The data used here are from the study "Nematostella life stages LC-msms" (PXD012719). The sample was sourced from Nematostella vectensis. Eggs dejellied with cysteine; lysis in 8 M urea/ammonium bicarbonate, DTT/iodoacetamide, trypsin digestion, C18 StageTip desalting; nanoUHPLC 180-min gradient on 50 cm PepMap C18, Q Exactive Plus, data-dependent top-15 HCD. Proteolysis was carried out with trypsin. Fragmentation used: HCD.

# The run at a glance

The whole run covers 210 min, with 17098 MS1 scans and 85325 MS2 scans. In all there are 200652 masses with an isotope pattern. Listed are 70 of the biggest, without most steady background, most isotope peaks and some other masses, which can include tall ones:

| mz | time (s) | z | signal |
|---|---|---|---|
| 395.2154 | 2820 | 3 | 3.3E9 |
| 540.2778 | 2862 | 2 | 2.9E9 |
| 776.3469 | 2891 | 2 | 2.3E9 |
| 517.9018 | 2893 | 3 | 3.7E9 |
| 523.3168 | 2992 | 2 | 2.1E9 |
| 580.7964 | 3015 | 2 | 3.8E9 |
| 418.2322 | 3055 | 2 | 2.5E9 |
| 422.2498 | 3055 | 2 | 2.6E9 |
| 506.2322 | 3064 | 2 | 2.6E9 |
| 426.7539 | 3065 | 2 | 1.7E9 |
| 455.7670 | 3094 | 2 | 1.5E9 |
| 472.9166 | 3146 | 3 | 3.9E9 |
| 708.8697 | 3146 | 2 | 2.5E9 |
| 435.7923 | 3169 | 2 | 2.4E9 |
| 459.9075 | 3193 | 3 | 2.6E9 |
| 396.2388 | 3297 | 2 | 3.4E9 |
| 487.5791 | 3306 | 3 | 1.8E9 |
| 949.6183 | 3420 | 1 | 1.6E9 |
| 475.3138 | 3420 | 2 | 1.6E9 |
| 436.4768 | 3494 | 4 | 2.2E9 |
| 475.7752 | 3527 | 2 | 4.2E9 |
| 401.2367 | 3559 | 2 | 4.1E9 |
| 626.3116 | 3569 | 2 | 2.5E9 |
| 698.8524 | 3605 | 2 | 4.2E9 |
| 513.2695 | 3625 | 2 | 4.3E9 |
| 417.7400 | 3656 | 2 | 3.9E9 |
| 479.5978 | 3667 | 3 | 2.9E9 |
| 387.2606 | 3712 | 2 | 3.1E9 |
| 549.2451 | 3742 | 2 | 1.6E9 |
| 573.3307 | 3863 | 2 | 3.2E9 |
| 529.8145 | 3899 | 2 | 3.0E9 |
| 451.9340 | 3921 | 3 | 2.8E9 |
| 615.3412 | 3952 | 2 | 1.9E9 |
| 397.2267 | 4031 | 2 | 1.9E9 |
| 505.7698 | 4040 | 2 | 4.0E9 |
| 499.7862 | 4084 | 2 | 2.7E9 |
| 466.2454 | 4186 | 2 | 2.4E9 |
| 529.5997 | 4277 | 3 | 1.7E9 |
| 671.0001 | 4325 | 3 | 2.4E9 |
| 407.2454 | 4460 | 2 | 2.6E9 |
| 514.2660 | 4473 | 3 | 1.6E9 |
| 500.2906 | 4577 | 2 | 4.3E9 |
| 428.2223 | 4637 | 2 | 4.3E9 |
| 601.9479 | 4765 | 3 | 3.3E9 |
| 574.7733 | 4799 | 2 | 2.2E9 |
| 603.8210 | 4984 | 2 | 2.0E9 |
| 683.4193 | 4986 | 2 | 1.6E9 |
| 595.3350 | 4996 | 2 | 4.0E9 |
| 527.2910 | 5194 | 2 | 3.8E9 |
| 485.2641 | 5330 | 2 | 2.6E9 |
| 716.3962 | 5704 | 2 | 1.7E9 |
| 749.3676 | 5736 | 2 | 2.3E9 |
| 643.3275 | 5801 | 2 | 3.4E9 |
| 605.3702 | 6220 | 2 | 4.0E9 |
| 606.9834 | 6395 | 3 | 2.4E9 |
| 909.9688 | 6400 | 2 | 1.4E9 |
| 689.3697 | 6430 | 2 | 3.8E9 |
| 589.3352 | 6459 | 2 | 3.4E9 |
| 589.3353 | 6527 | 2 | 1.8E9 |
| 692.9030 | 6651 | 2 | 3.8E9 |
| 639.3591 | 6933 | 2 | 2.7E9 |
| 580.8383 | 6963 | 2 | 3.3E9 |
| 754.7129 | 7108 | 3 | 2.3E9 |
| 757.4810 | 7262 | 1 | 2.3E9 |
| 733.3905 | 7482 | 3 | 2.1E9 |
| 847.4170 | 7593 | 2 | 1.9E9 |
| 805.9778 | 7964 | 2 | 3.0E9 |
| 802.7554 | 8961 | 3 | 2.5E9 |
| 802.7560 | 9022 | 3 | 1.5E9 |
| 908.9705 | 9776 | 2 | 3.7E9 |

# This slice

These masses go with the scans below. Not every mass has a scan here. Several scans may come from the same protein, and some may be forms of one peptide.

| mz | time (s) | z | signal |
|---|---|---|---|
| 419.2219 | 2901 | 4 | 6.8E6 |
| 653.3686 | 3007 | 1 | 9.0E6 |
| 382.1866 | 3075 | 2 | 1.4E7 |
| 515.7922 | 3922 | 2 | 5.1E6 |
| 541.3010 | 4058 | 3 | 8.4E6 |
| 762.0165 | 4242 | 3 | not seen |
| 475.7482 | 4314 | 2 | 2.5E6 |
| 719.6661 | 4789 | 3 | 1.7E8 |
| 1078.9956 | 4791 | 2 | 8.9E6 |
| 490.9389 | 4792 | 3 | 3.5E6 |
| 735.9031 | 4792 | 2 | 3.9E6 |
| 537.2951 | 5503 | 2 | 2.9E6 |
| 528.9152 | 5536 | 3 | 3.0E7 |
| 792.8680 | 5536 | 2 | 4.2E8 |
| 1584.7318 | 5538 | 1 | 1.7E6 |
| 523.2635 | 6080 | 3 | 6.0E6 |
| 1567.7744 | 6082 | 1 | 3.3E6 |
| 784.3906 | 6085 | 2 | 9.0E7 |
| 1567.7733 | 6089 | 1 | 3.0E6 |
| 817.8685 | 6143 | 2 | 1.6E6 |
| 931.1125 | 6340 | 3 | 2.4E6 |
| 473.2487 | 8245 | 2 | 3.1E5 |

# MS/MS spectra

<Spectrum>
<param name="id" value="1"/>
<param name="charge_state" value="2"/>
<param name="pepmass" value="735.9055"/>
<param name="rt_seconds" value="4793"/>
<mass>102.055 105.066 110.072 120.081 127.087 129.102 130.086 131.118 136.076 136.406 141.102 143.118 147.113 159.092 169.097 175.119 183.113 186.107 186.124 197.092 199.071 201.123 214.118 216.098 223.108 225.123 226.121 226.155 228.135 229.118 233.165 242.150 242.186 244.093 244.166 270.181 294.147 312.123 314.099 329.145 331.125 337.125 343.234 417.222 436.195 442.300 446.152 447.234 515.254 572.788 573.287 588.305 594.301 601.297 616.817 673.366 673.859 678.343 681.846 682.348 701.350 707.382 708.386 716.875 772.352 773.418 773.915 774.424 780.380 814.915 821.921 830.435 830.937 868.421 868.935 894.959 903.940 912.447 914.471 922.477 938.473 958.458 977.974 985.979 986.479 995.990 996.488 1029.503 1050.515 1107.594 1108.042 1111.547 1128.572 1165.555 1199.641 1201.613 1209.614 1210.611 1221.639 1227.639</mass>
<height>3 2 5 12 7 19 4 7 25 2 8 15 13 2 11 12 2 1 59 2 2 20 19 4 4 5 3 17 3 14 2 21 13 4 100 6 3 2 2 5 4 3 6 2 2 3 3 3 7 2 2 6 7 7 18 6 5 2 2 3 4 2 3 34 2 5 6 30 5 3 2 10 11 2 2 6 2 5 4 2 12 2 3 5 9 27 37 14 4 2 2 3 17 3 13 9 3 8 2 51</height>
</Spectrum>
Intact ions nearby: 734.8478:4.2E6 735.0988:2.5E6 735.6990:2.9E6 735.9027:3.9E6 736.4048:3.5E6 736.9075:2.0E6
Fragment annotation: 147.11 -> y1; 244.17 -> y2; 343.23 -> y3; 442.30 -> y4; 1201.61 -> y10; 270.18 -> b2; 914.47 -> b7; 1029.50 -> b8; 515.25 -> b8++; 1128.57 -> b9; 1227.64 -> b10; 129.10 -> y1-H2O; 130.09 -> y1-NH3; 226.16 -> y2-H2O; 1111.55 -> b9-NH3; 1210.61 -> b10-NH3; 143.12 -> a1; 242.19 -> a2; 1199.64 -> a10; 102.06 -> imm E
Peptide matches:
1. [Carbamidomethyl]-IVMELRDDVVPK | 70%
2. another sequence or form | 30%
From: Peptidyl-prolyl cis-trans isomerase (NEMVEDRAFT_v1g237586, A7SXN2), if the peptide is right

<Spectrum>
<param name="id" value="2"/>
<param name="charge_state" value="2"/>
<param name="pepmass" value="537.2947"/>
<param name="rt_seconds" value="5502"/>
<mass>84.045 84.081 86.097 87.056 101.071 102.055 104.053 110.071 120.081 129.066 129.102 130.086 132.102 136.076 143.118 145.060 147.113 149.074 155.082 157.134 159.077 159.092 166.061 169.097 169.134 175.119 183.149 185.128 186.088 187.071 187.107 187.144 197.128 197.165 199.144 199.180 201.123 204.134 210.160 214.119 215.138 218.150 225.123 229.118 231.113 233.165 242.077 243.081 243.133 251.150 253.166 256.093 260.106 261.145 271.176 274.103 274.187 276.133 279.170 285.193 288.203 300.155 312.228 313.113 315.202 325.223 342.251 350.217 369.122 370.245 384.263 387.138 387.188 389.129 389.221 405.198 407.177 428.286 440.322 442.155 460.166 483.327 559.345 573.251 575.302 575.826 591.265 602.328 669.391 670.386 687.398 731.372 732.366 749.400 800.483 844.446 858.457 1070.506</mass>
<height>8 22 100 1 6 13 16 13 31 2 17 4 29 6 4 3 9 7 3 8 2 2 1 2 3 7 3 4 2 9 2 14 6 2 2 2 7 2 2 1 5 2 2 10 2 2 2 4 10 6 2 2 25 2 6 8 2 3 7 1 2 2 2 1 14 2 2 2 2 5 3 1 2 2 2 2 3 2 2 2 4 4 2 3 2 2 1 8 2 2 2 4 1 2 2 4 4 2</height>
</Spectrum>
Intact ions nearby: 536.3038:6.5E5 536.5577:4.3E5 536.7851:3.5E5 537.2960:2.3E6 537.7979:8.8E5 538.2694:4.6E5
Fragment annotation: 132.10 -> y1; 261.15 -> y2; 405.20 -> y4; 591.27 -> y6; 271.18 -> b2; 370.25 -> b3; 483.33 -> b4; 669.39 -> b6; 243.13 -> y2-H2O; 300.16 -> y3-H2O; 387.19 -> y4-H2O; 573.25 -> y6-H2O; 253.17 -> b2-H2O; 342.25 -> a3; 256.09 -> int(ADS-H2O); 274.10 -> int(ADS); 312.23 -> int(VVI); 389.13 -> int(DSGE); 84.05 -> imm E-H2O; 84.08 -> imm K-NH3; 86.10 -> imm L/I; 102.06 -> imm E
Peptide matches:
1. [Carbamyl]-KVVIADSGEL | 55%
2. K[Carbamyl]VVIADSGEL | 15%
3. another sequence or form | 30%
Localization is not certain.
From: Peptidyl-prolyl cis-trans isomerase (NEMVEDRAFT_v1g237586, A7SXN2), if the peptide is right

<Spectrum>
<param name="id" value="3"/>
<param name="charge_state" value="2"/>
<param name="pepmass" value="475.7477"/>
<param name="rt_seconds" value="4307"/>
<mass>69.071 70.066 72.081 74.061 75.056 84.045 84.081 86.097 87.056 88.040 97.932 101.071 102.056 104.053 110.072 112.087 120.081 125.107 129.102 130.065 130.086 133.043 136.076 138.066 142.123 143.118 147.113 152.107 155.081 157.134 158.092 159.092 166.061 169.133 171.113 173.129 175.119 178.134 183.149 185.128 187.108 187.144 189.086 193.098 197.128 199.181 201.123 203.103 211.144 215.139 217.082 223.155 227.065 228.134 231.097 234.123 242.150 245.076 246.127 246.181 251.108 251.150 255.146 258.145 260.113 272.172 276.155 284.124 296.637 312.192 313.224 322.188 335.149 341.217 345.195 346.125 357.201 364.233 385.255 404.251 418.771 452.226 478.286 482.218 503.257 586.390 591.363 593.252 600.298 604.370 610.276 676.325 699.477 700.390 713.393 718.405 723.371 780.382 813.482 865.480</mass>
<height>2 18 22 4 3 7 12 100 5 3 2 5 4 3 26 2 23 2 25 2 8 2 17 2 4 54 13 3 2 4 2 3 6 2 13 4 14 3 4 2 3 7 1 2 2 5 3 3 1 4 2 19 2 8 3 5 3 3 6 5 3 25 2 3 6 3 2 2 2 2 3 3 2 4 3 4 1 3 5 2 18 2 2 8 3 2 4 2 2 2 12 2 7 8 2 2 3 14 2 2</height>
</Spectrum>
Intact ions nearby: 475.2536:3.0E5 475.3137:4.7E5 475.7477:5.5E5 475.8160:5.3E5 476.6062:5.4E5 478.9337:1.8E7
Fragment annotation: 175.12 -> y1; 335.15 -> y2; 482.22 -> y3; 610.28 -> y4; 780.38 -> y6; 171.11 -> b2; 228.13 -> b3; 341.22 -> b4; 158.09 -> y1-NH3; 593.25 -> y4-NH3; 143.12 -> a2; 313.22 -> a4; 84.05 -> imm Q-NH3; 86.10 -> imm L/I; 101.07 -> imm Q; 112.09 -> imm R-NH3; 120.08 -> imm F; 133.04 -> imm C(cam)
Peptide matches:
1. GIGLQFC[Carbamidomethyl]R | 99%
From: C-factor (NEMVEDRAFT_v1g95288, A7RW42)

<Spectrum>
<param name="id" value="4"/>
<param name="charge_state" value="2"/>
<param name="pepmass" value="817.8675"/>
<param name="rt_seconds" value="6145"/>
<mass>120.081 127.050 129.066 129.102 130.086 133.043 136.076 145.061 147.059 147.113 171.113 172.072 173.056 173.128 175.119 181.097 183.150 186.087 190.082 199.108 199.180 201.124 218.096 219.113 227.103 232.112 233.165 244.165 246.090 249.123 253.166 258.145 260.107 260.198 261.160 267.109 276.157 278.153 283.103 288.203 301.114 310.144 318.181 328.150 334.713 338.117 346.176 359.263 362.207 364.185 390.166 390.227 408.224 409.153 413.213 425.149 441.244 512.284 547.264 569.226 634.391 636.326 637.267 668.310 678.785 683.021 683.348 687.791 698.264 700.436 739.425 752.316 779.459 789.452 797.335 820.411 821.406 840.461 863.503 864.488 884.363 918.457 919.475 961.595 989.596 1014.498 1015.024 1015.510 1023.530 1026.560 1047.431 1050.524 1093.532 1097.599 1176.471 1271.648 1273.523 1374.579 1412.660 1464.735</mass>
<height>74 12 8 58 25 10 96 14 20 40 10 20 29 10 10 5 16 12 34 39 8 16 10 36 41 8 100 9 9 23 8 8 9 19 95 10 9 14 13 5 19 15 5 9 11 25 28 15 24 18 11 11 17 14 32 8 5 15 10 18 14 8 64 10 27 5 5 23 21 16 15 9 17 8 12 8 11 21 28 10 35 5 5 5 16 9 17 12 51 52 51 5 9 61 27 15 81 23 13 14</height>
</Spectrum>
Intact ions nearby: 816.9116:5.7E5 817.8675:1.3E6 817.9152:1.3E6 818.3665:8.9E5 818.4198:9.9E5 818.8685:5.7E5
Fragment annotation: 147.11 -> y1; 278.15 -> y2; 569.23 -> y4; 698.26 -> y5; 797.34 -> y6; 884.36 -> y7; 1047.43 -> y8; 1176.47 -> y9; 1273.52 -> y10; 637.27 -> y10++; 1374.58 -> y11; 687.79 -> y11++; 261.16 -> b2; 362.21 -> b3; 129.10 -> y1-H2O; 130.09 -> y1-NH3; 390.17 -> y6-H2O++; 678.79 -> y11-H2O++; 752.32 -> y12-H2O++; 441.24 -> b4-H2O; 233.17 -> a2; 171.11 -> int(TP-CO); 181.10 -> int(TP-H2O); 199.11 -> int(TP); 227.10 -> int(PE); 249.12 -> int(FT); 328.15 -> int(TPE); 346.18 -> int(FTP); 120.08 -> imm F; 133.04 -> imm C(cam); 136.08 -> imm Y
Peptide matches:
1. IFTPEYSVEC[Carbamidomethyl]MMK | 99%
From: C-factor (NEMVEDRAFT_v1g95288, A7RW42)

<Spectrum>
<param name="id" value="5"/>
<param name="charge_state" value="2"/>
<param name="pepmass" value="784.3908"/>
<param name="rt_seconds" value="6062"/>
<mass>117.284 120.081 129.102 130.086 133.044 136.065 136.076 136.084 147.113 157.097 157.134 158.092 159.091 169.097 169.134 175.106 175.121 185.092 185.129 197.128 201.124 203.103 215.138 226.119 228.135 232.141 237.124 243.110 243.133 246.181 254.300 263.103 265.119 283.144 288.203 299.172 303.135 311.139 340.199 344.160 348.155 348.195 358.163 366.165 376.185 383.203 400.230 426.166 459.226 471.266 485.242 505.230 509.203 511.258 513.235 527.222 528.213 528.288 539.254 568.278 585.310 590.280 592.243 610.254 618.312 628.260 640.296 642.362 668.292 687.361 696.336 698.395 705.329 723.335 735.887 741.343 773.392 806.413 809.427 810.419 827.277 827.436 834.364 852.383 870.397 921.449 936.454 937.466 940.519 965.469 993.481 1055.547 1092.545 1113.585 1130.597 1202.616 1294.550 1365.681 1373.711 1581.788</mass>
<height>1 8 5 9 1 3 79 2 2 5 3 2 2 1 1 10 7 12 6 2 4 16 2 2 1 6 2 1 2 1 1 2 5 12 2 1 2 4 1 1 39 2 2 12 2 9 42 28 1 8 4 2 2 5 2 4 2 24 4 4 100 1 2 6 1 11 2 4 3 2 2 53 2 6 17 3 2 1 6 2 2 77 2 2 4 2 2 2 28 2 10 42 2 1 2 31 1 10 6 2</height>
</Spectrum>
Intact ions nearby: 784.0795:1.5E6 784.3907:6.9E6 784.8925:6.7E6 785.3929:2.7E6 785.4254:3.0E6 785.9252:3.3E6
Fragment annotation: 175.12 -> y1; 232.14 -> y2; 400.23 -> y4; 471.27 -> y5; 528.29 -> y6; 585.31 -> y7; 698.40 -> y8; 827.44 -> y9; 940.52 -> y10; 1055.55 -> y11; 1202.62 -> y12; 1365.68 -> y13; 203.10 -> b2; 366.17 -> b3; 513.24 -> b4; 628.26 -> b5; 741.34 -> b6; 158.09 -> y1-NH3; 383.20 -> y4-NH3; 511.26 -> y6-NH3; 568.28 -> y7-NH3; 809.43 -> y9-H2O; 185.09 -> b2-H2O; 348.16 -> b3-H2O; 610.25 -> b5-H2O; 723.34 -> b6-H2O; 852.38 -> b7-H2O; 965.47 -> b8-H2O; 175.11 -> a2; 485.24 -> a4; 169.10 -> int(AP); 215.14 -> int(IE-CO); 226.12 -> int(GAP); 228.14 -> int(IGG); 237.12 -> int(TY-CO); 243.13 -> int(IE); 263.10 -> int(FD); 265.12 -> int(TY); 283.14 -> int(YF-CO); 299.17 -> int(IGGA); 311.14 -> int(YF); 358.16 -> int(DIE); 376.19 -> int(FDI); 426.17 -> int(YFD); 505.23 -> int(FDIE); 120.08 -> imm F; 136.08 -> imm Y
Peptide matches:
1. TTYFDIEIGGAPAGR | 99%
From: Peptidyl-prolyl cis-trans isomerase (NEMVEDRAFT_v1g237586, A7SXN2)

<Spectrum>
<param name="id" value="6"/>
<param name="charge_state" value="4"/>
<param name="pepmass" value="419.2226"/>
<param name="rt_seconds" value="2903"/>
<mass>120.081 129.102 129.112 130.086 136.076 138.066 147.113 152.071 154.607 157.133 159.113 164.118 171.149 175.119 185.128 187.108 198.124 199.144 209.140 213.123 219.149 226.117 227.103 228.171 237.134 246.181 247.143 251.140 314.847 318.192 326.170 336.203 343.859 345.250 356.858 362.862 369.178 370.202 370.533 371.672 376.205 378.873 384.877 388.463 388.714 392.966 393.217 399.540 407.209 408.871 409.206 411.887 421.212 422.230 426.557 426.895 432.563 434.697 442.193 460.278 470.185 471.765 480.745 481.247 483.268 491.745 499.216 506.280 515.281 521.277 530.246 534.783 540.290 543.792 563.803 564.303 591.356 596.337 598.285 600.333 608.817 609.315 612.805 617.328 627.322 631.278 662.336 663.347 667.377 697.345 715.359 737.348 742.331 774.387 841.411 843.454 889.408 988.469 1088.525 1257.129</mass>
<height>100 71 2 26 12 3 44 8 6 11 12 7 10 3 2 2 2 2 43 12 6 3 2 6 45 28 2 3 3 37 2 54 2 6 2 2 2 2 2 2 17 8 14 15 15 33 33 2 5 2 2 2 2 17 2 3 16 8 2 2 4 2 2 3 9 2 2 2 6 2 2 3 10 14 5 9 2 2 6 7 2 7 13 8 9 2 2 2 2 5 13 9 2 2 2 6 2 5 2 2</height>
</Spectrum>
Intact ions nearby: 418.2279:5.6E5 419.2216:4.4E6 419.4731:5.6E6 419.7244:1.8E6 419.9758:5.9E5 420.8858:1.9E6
Fragment annotation: no ion series assigned
Peptide matches: no peptide assigned

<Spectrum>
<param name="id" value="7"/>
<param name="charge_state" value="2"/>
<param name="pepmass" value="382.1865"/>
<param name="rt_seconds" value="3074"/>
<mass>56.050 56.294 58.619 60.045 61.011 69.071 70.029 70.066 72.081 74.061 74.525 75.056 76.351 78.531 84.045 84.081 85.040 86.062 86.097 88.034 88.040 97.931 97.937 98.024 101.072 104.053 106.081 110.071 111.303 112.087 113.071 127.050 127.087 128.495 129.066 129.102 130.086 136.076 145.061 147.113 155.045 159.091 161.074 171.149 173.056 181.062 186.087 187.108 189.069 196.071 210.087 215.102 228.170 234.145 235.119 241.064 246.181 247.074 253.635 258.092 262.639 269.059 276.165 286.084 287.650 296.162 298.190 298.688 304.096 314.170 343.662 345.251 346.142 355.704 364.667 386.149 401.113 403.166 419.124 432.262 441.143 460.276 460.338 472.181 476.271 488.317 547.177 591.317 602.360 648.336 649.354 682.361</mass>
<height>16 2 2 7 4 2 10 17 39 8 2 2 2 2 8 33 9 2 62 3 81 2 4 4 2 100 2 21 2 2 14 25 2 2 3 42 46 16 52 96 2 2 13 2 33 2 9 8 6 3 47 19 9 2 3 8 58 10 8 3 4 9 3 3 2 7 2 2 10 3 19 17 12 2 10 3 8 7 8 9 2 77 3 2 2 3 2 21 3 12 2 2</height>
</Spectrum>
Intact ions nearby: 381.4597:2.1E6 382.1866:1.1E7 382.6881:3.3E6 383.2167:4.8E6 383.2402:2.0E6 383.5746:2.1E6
Fragment annotation: 147.11 -> y1; 246.18 -> y2; 345.25 -> y3; 460.28 -> y4; 591.32 -> y5; 296.16 -> y5++; 648.34 -> y6; 173.06 -> b2; 304.10 -> b3; 419.12 -> b4; 129.10 -> y1-H2O; 130.09 -> y1-NH3; 228.17 -> y2-H2O; 287.65 -> y5-NH3++; 155.05 -> b2-H2O; 286.08 -> b3-H2O; 401.11 -> b4-H2O; 88.04 -> a1; 145.06 -> a2; 161.07 -> int(GM-CO); 187.11 -> int(DV-CO); 189.07 -> int(GM); 215.10 -> int(DV); 247.07 -> int(MD); 314.17 -> int(DVV); 346.14 -> int(MDV); 403.17 -> int(GMDV); 72.08 -> imm V; 84.08 -> imm K-NH3; 104.05 -> imm M
Peptide matches:
1. DGMDVVK | 99%
From: Peptidyl-prolyl cis-trans isomerase (NEMVEDRAFT_v1g237586, A7SXN2)

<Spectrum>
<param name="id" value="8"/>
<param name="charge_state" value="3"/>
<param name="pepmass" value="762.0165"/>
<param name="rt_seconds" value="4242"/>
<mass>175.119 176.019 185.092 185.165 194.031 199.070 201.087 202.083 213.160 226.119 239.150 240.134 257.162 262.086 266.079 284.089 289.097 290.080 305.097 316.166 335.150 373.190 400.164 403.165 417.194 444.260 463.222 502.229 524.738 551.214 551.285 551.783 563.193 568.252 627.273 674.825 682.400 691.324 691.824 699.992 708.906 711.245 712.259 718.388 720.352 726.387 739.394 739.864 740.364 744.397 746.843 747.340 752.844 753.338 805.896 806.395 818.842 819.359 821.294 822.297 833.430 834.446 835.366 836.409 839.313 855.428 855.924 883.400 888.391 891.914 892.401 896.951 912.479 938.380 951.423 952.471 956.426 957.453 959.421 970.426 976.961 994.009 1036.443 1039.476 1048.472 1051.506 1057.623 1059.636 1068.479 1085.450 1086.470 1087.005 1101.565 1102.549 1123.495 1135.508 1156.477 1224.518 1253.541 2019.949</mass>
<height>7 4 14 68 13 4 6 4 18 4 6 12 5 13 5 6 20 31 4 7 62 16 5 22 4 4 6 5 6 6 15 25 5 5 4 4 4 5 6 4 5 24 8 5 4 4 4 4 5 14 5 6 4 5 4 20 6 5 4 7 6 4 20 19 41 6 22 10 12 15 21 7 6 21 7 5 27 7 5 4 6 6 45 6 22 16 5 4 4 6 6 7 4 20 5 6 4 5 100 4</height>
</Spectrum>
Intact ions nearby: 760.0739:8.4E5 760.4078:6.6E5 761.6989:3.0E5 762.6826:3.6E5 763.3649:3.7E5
Fragment annotation: 175.12 -> y1; 335.15 -> y2; 839.31 -> y6; 938.38 -> y7; 1085.45 -> y8; 1156.48 -> y9; 1253.54 -> y10; 627.27 -> y10++; 691.32 -> y11++; 835.37 -> y13++; 891.91 -> y14++; 956.43 -> y15++; 1036.44 -> y16++; 213.16 -> b2; 373.19 -> b3; 502.23 -> b4; 821.29 -> y6-H2O; 746.84 -> y12-NH3++; 883.40 -> y14-NH3++; 185.17 -> a2; 257.16 -> int(QK); 262.09 -> int(C[Carbamidomethyl]T); 289.10 -> int(C[Carbamidomethyl]Q); 290.08 -> int(C[Carbamidomethyl]E); 316.17 -> int(PAF); 403.17 -> int(C[Carbamidomethyl]EL); 417.19 -> int(C[Carbamidomethyl]QK); 444.26 -> int(KPAF); 563.19 -> int(C[Carbamidomethyl]ELC[Carbamidomethyl]); 691.82 -> y11++ isotope; 747.34 -> y12-NH3++ isotope
Peptide matches:
1. LVC[Carbamidomethyl]ELC[Carbamidomethyl]QKPAFVQC[Carbamidomethyl]TDC[Carbamidomethyl]R | 99%
From: MYND-type domain-containing protein (NEMVEDRAFT_v1g184605, A7S1R4)

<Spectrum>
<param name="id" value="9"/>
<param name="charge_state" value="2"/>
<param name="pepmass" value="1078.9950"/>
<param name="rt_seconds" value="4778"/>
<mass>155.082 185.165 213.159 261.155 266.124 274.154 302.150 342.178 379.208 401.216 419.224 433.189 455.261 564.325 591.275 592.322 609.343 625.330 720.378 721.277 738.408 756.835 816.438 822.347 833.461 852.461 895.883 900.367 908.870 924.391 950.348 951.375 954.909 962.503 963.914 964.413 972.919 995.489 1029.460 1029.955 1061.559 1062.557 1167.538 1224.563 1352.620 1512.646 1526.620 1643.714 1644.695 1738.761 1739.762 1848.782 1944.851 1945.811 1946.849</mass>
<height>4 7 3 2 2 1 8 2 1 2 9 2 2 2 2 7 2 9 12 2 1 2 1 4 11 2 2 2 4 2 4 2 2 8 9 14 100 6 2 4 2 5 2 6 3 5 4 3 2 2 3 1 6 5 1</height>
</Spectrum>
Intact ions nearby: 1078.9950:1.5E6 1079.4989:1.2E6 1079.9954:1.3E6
Fragment annotation: 261.16 -> y3; 419.22 -> y5; 591.28 -> y7; 995.49 -> y10; 1167.54 -> y12; 1224.56 -> y13; 1352.62 -> y14; 1512.65 -> y15; 822.35 -> y16++; 895.88 -> y17++; 924.39 -> y18++; 972.92 -> y19++; 1029.46 -> y20++; 213.16 -> b2; 1738.76 -> b16; 401.22 -> y5-H2O; 963.91 -> y19-H2O++; 964.41 -> y19-NH3++; 185.17 -> a2; 155.08 -> int(PG); 302.15 -> int(PGF); 433.19 -> int(PGFM); 721.28 -> int(PGFMC[Carbamidomethyl]Q); 1029.96 -> y20++ isotope; 1739.76 -> b16 isotope
Peptide matches:
1. VIPGFMC[Carbamidomethyl]QGGDFTRGDGTGGK | 99%
From: Peptidyl-prolyl cis-trans isomerase (NEMVEDRAFT_v1g237586, A7SXN2)

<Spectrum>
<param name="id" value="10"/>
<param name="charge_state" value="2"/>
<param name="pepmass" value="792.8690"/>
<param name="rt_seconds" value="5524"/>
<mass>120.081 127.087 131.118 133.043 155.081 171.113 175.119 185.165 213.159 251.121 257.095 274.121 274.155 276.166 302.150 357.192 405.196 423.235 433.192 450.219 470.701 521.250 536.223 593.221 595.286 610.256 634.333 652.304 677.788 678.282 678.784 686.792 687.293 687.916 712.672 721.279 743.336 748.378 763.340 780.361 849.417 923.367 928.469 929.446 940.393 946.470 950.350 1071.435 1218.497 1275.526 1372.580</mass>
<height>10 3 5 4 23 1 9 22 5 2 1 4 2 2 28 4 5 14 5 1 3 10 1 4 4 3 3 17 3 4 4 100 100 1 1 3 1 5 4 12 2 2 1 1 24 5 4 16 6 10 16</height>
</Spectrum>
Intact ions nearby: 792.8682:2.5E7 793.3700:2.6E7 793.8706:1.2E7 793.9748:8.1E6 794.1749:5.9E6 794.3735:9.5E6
Against scan 9, the neutral mass is about 572.25 Da lighter. The peaks in common include that scan's b2. Shifted by that mass: that scan's y10 to 423.24 (y3 here), y12 to 595.29 (y5 here), y13 to 652.30 (y6 here), y14 to 780.36 (y7 here), y15 to 940.39 (y8 here).
Fragment annotation: 175.12 -> y1; 276.17 -> y2; 423.24 -> y3; 595.29 -> y5; 652.30 -> y6; 780.36 -> y7; 940.39 -> y8; 470.70 -> y8++; 1071.44 -> y9; 536.22 -> y9++; 1218.50 -> y10; 1275.53 -> y11; 1372.58 -> y12; 686.79 -> y12++; 743.34 -> y13++; 213.16 -> b2; 763.34 -> y7-NH3; 923.37 -> y8-NH3; 677.79 -> y12-H2O++; 678.28 -> y12-NH3++; 185.17 -> a2; 127.09 -> int(PG-CO); 155.08 -> int(PG); 302.15 -> int(PGF); 433.19 -> int(PGFM); 593.22 -> int(PGFMC[Carbamidomethyl]); 721.28 -> int(PGFMC[Carbamidomethyl]Q); 120.08 -> imm F; 133.04 -> imm C(cam); 678.78 -> y12-NH3++ isotope; 687.29 -> y12++ isotope
Peptide matches:
1. VIPGFMC[Carbamidomethyl]QGGDFTR | 99%
From: Peptidyl-prolyl cis-trans isomerase (NEMVEDRAFT_v1g237586, A7SXN2)

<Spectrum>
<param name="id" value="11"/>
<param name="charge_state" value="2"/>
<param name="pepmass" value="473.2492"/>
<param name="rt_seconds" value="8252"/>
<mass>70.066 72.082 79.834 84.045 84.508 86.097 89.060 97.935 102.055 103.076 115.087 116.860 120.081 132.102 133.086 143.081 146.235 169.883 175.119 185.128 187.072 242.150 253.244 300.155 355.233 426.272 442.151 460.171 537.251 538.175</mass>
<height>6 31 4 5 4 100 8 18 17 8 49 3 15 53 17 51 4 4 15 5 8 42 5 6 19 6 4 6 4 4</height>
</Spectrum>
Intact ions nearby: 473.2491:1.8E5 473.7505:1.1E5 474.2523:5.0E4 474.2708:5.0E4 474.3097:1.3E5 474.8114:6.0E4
Fragment annotation: 132.10 -> y1; 143.08 -> b1; 242.15 -> b2; 355.23 -> b3; 426.27 -> b4; 300.16 -> y3-H2O; 115.09 -> a1; 185.13 -> int(IA); 187.07 -> int(AD); 72.08 -> imm V; 84.05 -> imm E-H2O; 86.10 -> imm L/I; 102.06 -> imm E
Peptide matches:
1. [Carbamyl]-VVIADSGEL | 90%
From: Peptidyl-prolyl cis-trans isomerase (NEMVEDRAFT_v1g237586, A7SXN2)

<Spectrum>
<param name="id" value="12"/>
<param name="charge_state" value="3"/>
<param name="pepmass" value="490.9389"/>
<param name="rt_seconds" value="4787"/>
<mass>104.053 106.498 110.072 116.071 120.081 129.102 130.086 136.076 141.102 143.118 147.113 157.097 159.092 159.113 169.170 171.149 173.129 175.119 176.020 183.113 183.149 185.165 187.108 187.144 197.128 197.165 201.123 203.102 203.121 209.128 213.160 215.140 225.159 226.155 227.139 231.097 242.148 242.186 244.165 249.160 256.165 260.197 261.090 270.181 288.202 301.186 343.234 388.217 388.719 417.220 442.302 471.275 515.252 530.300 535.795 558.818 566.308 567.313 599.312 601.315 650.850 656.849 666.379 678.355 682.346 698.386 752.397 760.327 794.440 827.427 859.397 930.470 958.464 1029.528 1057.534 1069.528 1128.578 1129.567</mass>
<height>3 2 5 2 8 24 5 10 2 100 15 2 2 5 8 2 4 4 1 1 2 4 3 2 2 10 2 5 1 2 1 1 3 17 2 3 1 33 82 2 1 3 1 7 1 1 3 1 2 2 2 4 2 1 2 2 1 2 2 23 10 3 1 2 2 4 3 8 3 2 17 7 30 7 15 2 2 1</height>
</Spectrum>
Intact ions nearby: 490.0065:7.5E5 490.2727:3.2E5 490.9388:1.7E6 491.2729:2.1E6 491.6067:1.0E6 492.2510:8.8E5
Fragment annotation: 147.11 -> y1; 244.17 -> y2; 343.23 -> y3; 442.30 -> y4; 471.28 -> y8++; 535.80 -> y9++; 601.32 -> y10++; 650.85 -> y11++; 270.18 -> b2; 515.25 -> b8++; 1128.58 -> b9; 129.10 -> y1-H2O; 130.09 -> y1-NH3; 226.16 -> y2-H2O; 227.14 -> y2-NH3; 143.12 -> a1; 242.19 -> a2; 197.13 -> int(VP); 261.09 -> int(ME); 104.05 -> imm M
Peptide matches:
1. [Carbamidomethyl]-IVMELRDDVVPK | 85%
2. another sequence or form | 15%
From: Peptidyl-prolyl cis-trans isomerase (NEMVEDRAFT_v1g237586, A7SXN2)

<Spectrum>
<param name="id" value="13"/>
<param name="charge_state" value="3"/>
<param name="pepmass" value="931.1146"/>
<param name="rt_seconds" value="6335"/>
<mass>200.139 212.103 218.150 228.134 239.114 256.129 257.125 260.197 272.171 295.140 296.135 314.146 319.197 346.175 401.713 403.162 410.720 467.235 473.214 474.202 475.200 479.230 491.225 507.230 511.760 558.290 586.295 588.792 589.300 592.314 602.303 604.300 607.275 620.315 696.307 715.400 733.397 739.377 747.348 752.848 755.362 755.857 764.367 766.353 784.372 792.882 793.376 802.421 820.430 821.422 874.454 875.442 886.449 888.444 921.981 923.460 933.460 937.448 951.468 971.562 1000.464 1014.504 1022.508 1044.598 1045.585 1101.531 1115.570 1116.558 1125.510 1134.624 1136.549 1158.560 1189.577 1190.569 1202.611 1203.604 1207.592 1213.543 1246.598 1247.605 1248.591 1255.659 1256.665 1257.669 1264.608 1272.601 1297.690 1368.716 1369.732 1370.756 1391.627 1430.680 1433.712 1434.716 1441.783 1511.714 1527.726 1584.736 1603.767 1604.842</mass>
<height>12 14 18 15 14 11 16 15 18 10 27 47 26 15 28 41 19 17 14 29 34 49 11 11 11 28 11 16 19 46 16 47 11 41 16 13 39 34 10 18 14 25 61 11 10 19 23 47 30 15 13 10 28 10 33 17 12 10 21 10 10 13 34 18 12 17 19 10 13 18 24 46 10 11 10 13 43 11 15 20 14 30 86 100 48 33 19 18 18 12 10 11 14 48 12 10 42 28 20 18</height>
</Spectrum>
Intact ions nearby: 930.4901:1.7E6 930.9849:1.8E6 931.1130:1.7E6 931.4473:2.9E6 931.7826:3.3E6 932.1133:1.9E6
Fragment annotation: 218.15 -> y2; 319.20 -> y3; 479.23 -> y4; 592.31 -> y5; 739.38 -> y6; 886.45 -> y7; 1014.50 -> y8; 1101.53 -> y9; 1158.56 -> y10; 1272.60 -> y11; 1430.68 -> y13; 1527.73 -> y14; 764.37 -> y14++; 1584.74 -> y15; 792.88 -> y15++; 1248.59 -> y25++; 296.14 -> b2; 507.23 -> b5; 620.32 -> b6; 733.40 -> b7; 820.43 -> b8; 410.72 -> b8++; 951.47 -> b9; 1022.51 -> b10; 511.76 -> b10++; 1136.55 -> b11; 1207.59 -> b12; 604.30 -> b12++; 1264.61 -> b13; 200.14 -> y2-H2O; 755.36 -> y14-H2O++; 755.86 -> y14-NH3++; 784.37 -> y15-NH3++; 602.30 -> b6-H2O; 802.42 -> b8-H2O; 401.71 -> b8-H2O++; 933.46 -> b9-H2O; 467.24 -> b9-H2O++; 1189.58 -> b12-H2O; 1190.57 -> b12-NH3; 1246.60 -> b13-H2O; 212.10 -> int(GPG); 256.13 -> int(TGP); 257.13 -> int(ANA); 314.15 -> int(ANAG); 1247.61 -> b13-H2O isotope
Peptide matches:
1. H[Carbamidomethyl]TGPGILSMANAGPGTNGSQFFLC[Carbamidomethyl]TAK | 45%
2. another sequence or form | 55%
From: Peptidyl-prolyl cis-trans isomerase (NEMVEDRAFT_v1g237586, A7SXN2), if the peptide is right

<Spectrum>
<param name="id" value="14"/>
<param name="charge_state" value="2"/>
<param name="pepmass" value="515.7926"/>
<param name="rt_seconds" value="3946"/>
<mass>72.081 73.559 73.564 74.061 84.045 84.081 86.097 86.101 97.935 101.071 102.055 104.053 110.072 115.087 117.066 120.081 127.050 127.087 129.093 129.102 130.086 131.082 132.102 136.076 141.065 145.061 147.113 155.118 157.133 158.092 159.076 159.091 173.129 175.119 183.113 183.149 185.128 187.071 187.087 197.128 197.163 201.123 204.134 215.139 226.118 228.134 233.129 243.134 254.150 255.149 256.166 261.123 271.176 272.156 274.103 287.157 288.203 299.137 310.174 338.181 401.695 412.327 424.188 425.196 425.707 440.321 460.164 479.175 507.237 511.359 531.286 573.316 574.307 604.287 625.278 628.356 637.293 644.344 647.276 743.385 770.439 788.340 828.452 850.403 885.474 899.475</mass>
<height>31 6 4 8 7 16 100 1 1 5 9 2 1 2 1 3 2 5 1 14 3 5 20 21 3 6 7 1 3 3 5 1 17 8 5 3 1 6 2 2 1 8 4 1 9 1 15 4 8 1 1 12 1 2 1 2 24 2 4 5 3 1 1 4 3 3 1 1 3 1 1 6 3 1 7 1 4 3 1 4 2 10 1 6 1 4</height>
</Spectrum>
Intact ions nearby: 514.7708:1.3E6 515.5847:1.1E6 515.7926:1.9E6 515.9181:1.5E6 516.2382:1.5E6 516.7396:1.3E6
Relative to scan 11, this peptide measures about 85.09 Da heavier. Shared peaks include scan 11's y1. Moved by the same mass: scan 11's b3 to 440.32 (b4 here), b4 to 511.36 (b5 here).
Fragment annotation: 132.10 -> y1; 440.32 -> b4; 511.36 -> b5; 770.44 -> b8; 899.48 -> b9; 243.13 -> y2-H2O; 412.33 -> a4; 274.10 -> int(ADS); 72.08 -> imm V; 84.05 -> imm E-H2O; 84.08 -> imm K-NH3; 86.10 -> imm L/I; 102.06 -> imm E
Peptide matches:
1. KVVIADSGEL | 90%
From: Peptidyl-prolyl cis-trans isomerase (NEMVEDRAFT_v1g237586, A7SXN2)

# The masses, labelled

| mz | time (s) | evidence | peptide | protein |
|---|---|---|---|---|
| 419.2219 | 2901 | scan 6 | unknown | - |
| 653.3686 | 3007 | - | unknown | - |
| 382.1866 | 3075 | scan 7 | DGMDVVK | Peptidyl-prolyl cis-trans isomerase (A7SXN2) |
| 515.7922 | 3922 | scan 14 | KVVIADSGEL | Peptidyl-prolyl cis-trans isomerase (A7SXN2) |
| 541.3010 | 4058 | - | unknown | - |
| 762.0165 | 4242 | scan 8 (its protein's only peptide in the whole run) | LVC[Carbamidomethyl]ELC[Carbamidomethyl]QKPAFVQC[Carbamidomethyl]TDC[Carbamidomethyl]R | MYND-type domain-containing protein (A7S1R4) (rests on one peptide) |
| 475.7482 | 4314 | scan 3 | GIGLQFC[Carbamidomethyl]R | C-factor (A7RW42) |
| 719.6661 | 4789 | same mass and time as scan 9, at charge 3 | VIPGFMC[Carbamidomethyl]QGGDFTRGDGTGGK | Peptidyl-prolyl cis-trans isomerase (A7SXN2) |
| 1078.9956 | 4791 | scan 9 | VIPGFMC[Carbamidomethyl]QGGDFTRGDGTGGK | Peptidyl-prolyl cis-trans isomerase (A7SXN2) |
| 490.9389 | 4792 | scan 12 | [Carbamidomethyl]-IVMELRDDVVPK | Peptidyl-prolyl cis-trans isomerase (A7SXN2) |
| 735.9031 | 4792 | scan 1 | [Carbamidomethyl]-IVMELRDDVVPK (uncertain) | Peptidyl-prolyl cis-trans isomerase (A7SXN2), if the peptide is right |
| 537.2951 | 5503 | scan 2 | [Carbamyl]-KVVIADSGEL (uncertain) | Peptidyl-prolyl cis-trans isomerase (A7SXN2), if the peptide is right |
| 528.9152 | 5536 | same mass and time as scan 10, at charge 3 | VIPGFMC[Carbamidomethyl]QGGDFTR | Peptidyl-prolyl cis-trans isomerase (A7SXN2) |
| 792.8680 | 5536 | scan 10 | VIPGFMC[Carbamidomethyl]QGGDFTR | Peptidyl-prolyl cis-trans isomerase (A7SXN2) |
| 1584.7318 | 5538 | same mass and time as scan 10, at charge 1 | VIPGFMC[Carbamidomethyl]QGGDFTR | Peptidyl-prolyl cis-trans isomerase (A7SXN2) |
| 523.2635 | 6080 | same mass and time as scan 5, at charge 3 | TTYFDIEIGGAPAGR | Peptidyl-prolyl cis-trans isomerase (A7SXN2) |
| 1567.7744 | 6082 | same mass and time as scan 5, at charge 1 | TTYFDIEIGGAPAGR | Peptidyl-prolyl cis-trans isomerase (A7SXN2) |
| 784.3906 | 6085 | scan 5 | TTYFDIEIGGAPAGR | Peptidyl-prolyl cis-trans isomerase (A7SXN2) |
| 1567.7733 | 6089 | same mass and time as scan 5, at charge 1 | TTYFDIEIGGAPAGR | Peptidyl-prolyl cis-trans isomerase (A7SXN2) |
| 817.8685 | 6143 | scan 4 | IFTPEYSVEC[Carbamidomethyl]MMK | C-factor (A7RW42) |
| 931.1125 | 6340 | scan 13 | H[Carbamidomethyl]TGPGILSMANAGPGTNGSQFFLC[Carbamidomethyl]TAK (only a guess) | Peptidyl-prolyl cis-trans isomerase (A7SXN2), if the peptide is right |
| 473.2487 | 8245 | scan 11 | [Carbamyl]-VVIADSGEL | Peptidyl-prolyl cis-trans isomerase (A7SXN2) |

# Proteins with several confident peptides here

- Scans 3 and 4: 2 peptides of C-factor (NEMVEDRAFT_v1g95288, A7RW42). These scans cover residues 13-20 and 223-235 of its 258 residues.
- Scans 5, 7, 9, 10, 11, 12 and 14: 7 peptides of Peptidyl-prolyl cis-trans isomerase (NEMVEDRAFT_v1g237586, A7SXN2). These scans cover residues 4-30, 55-75, 133-139 and 154-163 of its 163 residues. Scans 1, 2 and 13 may belong here too.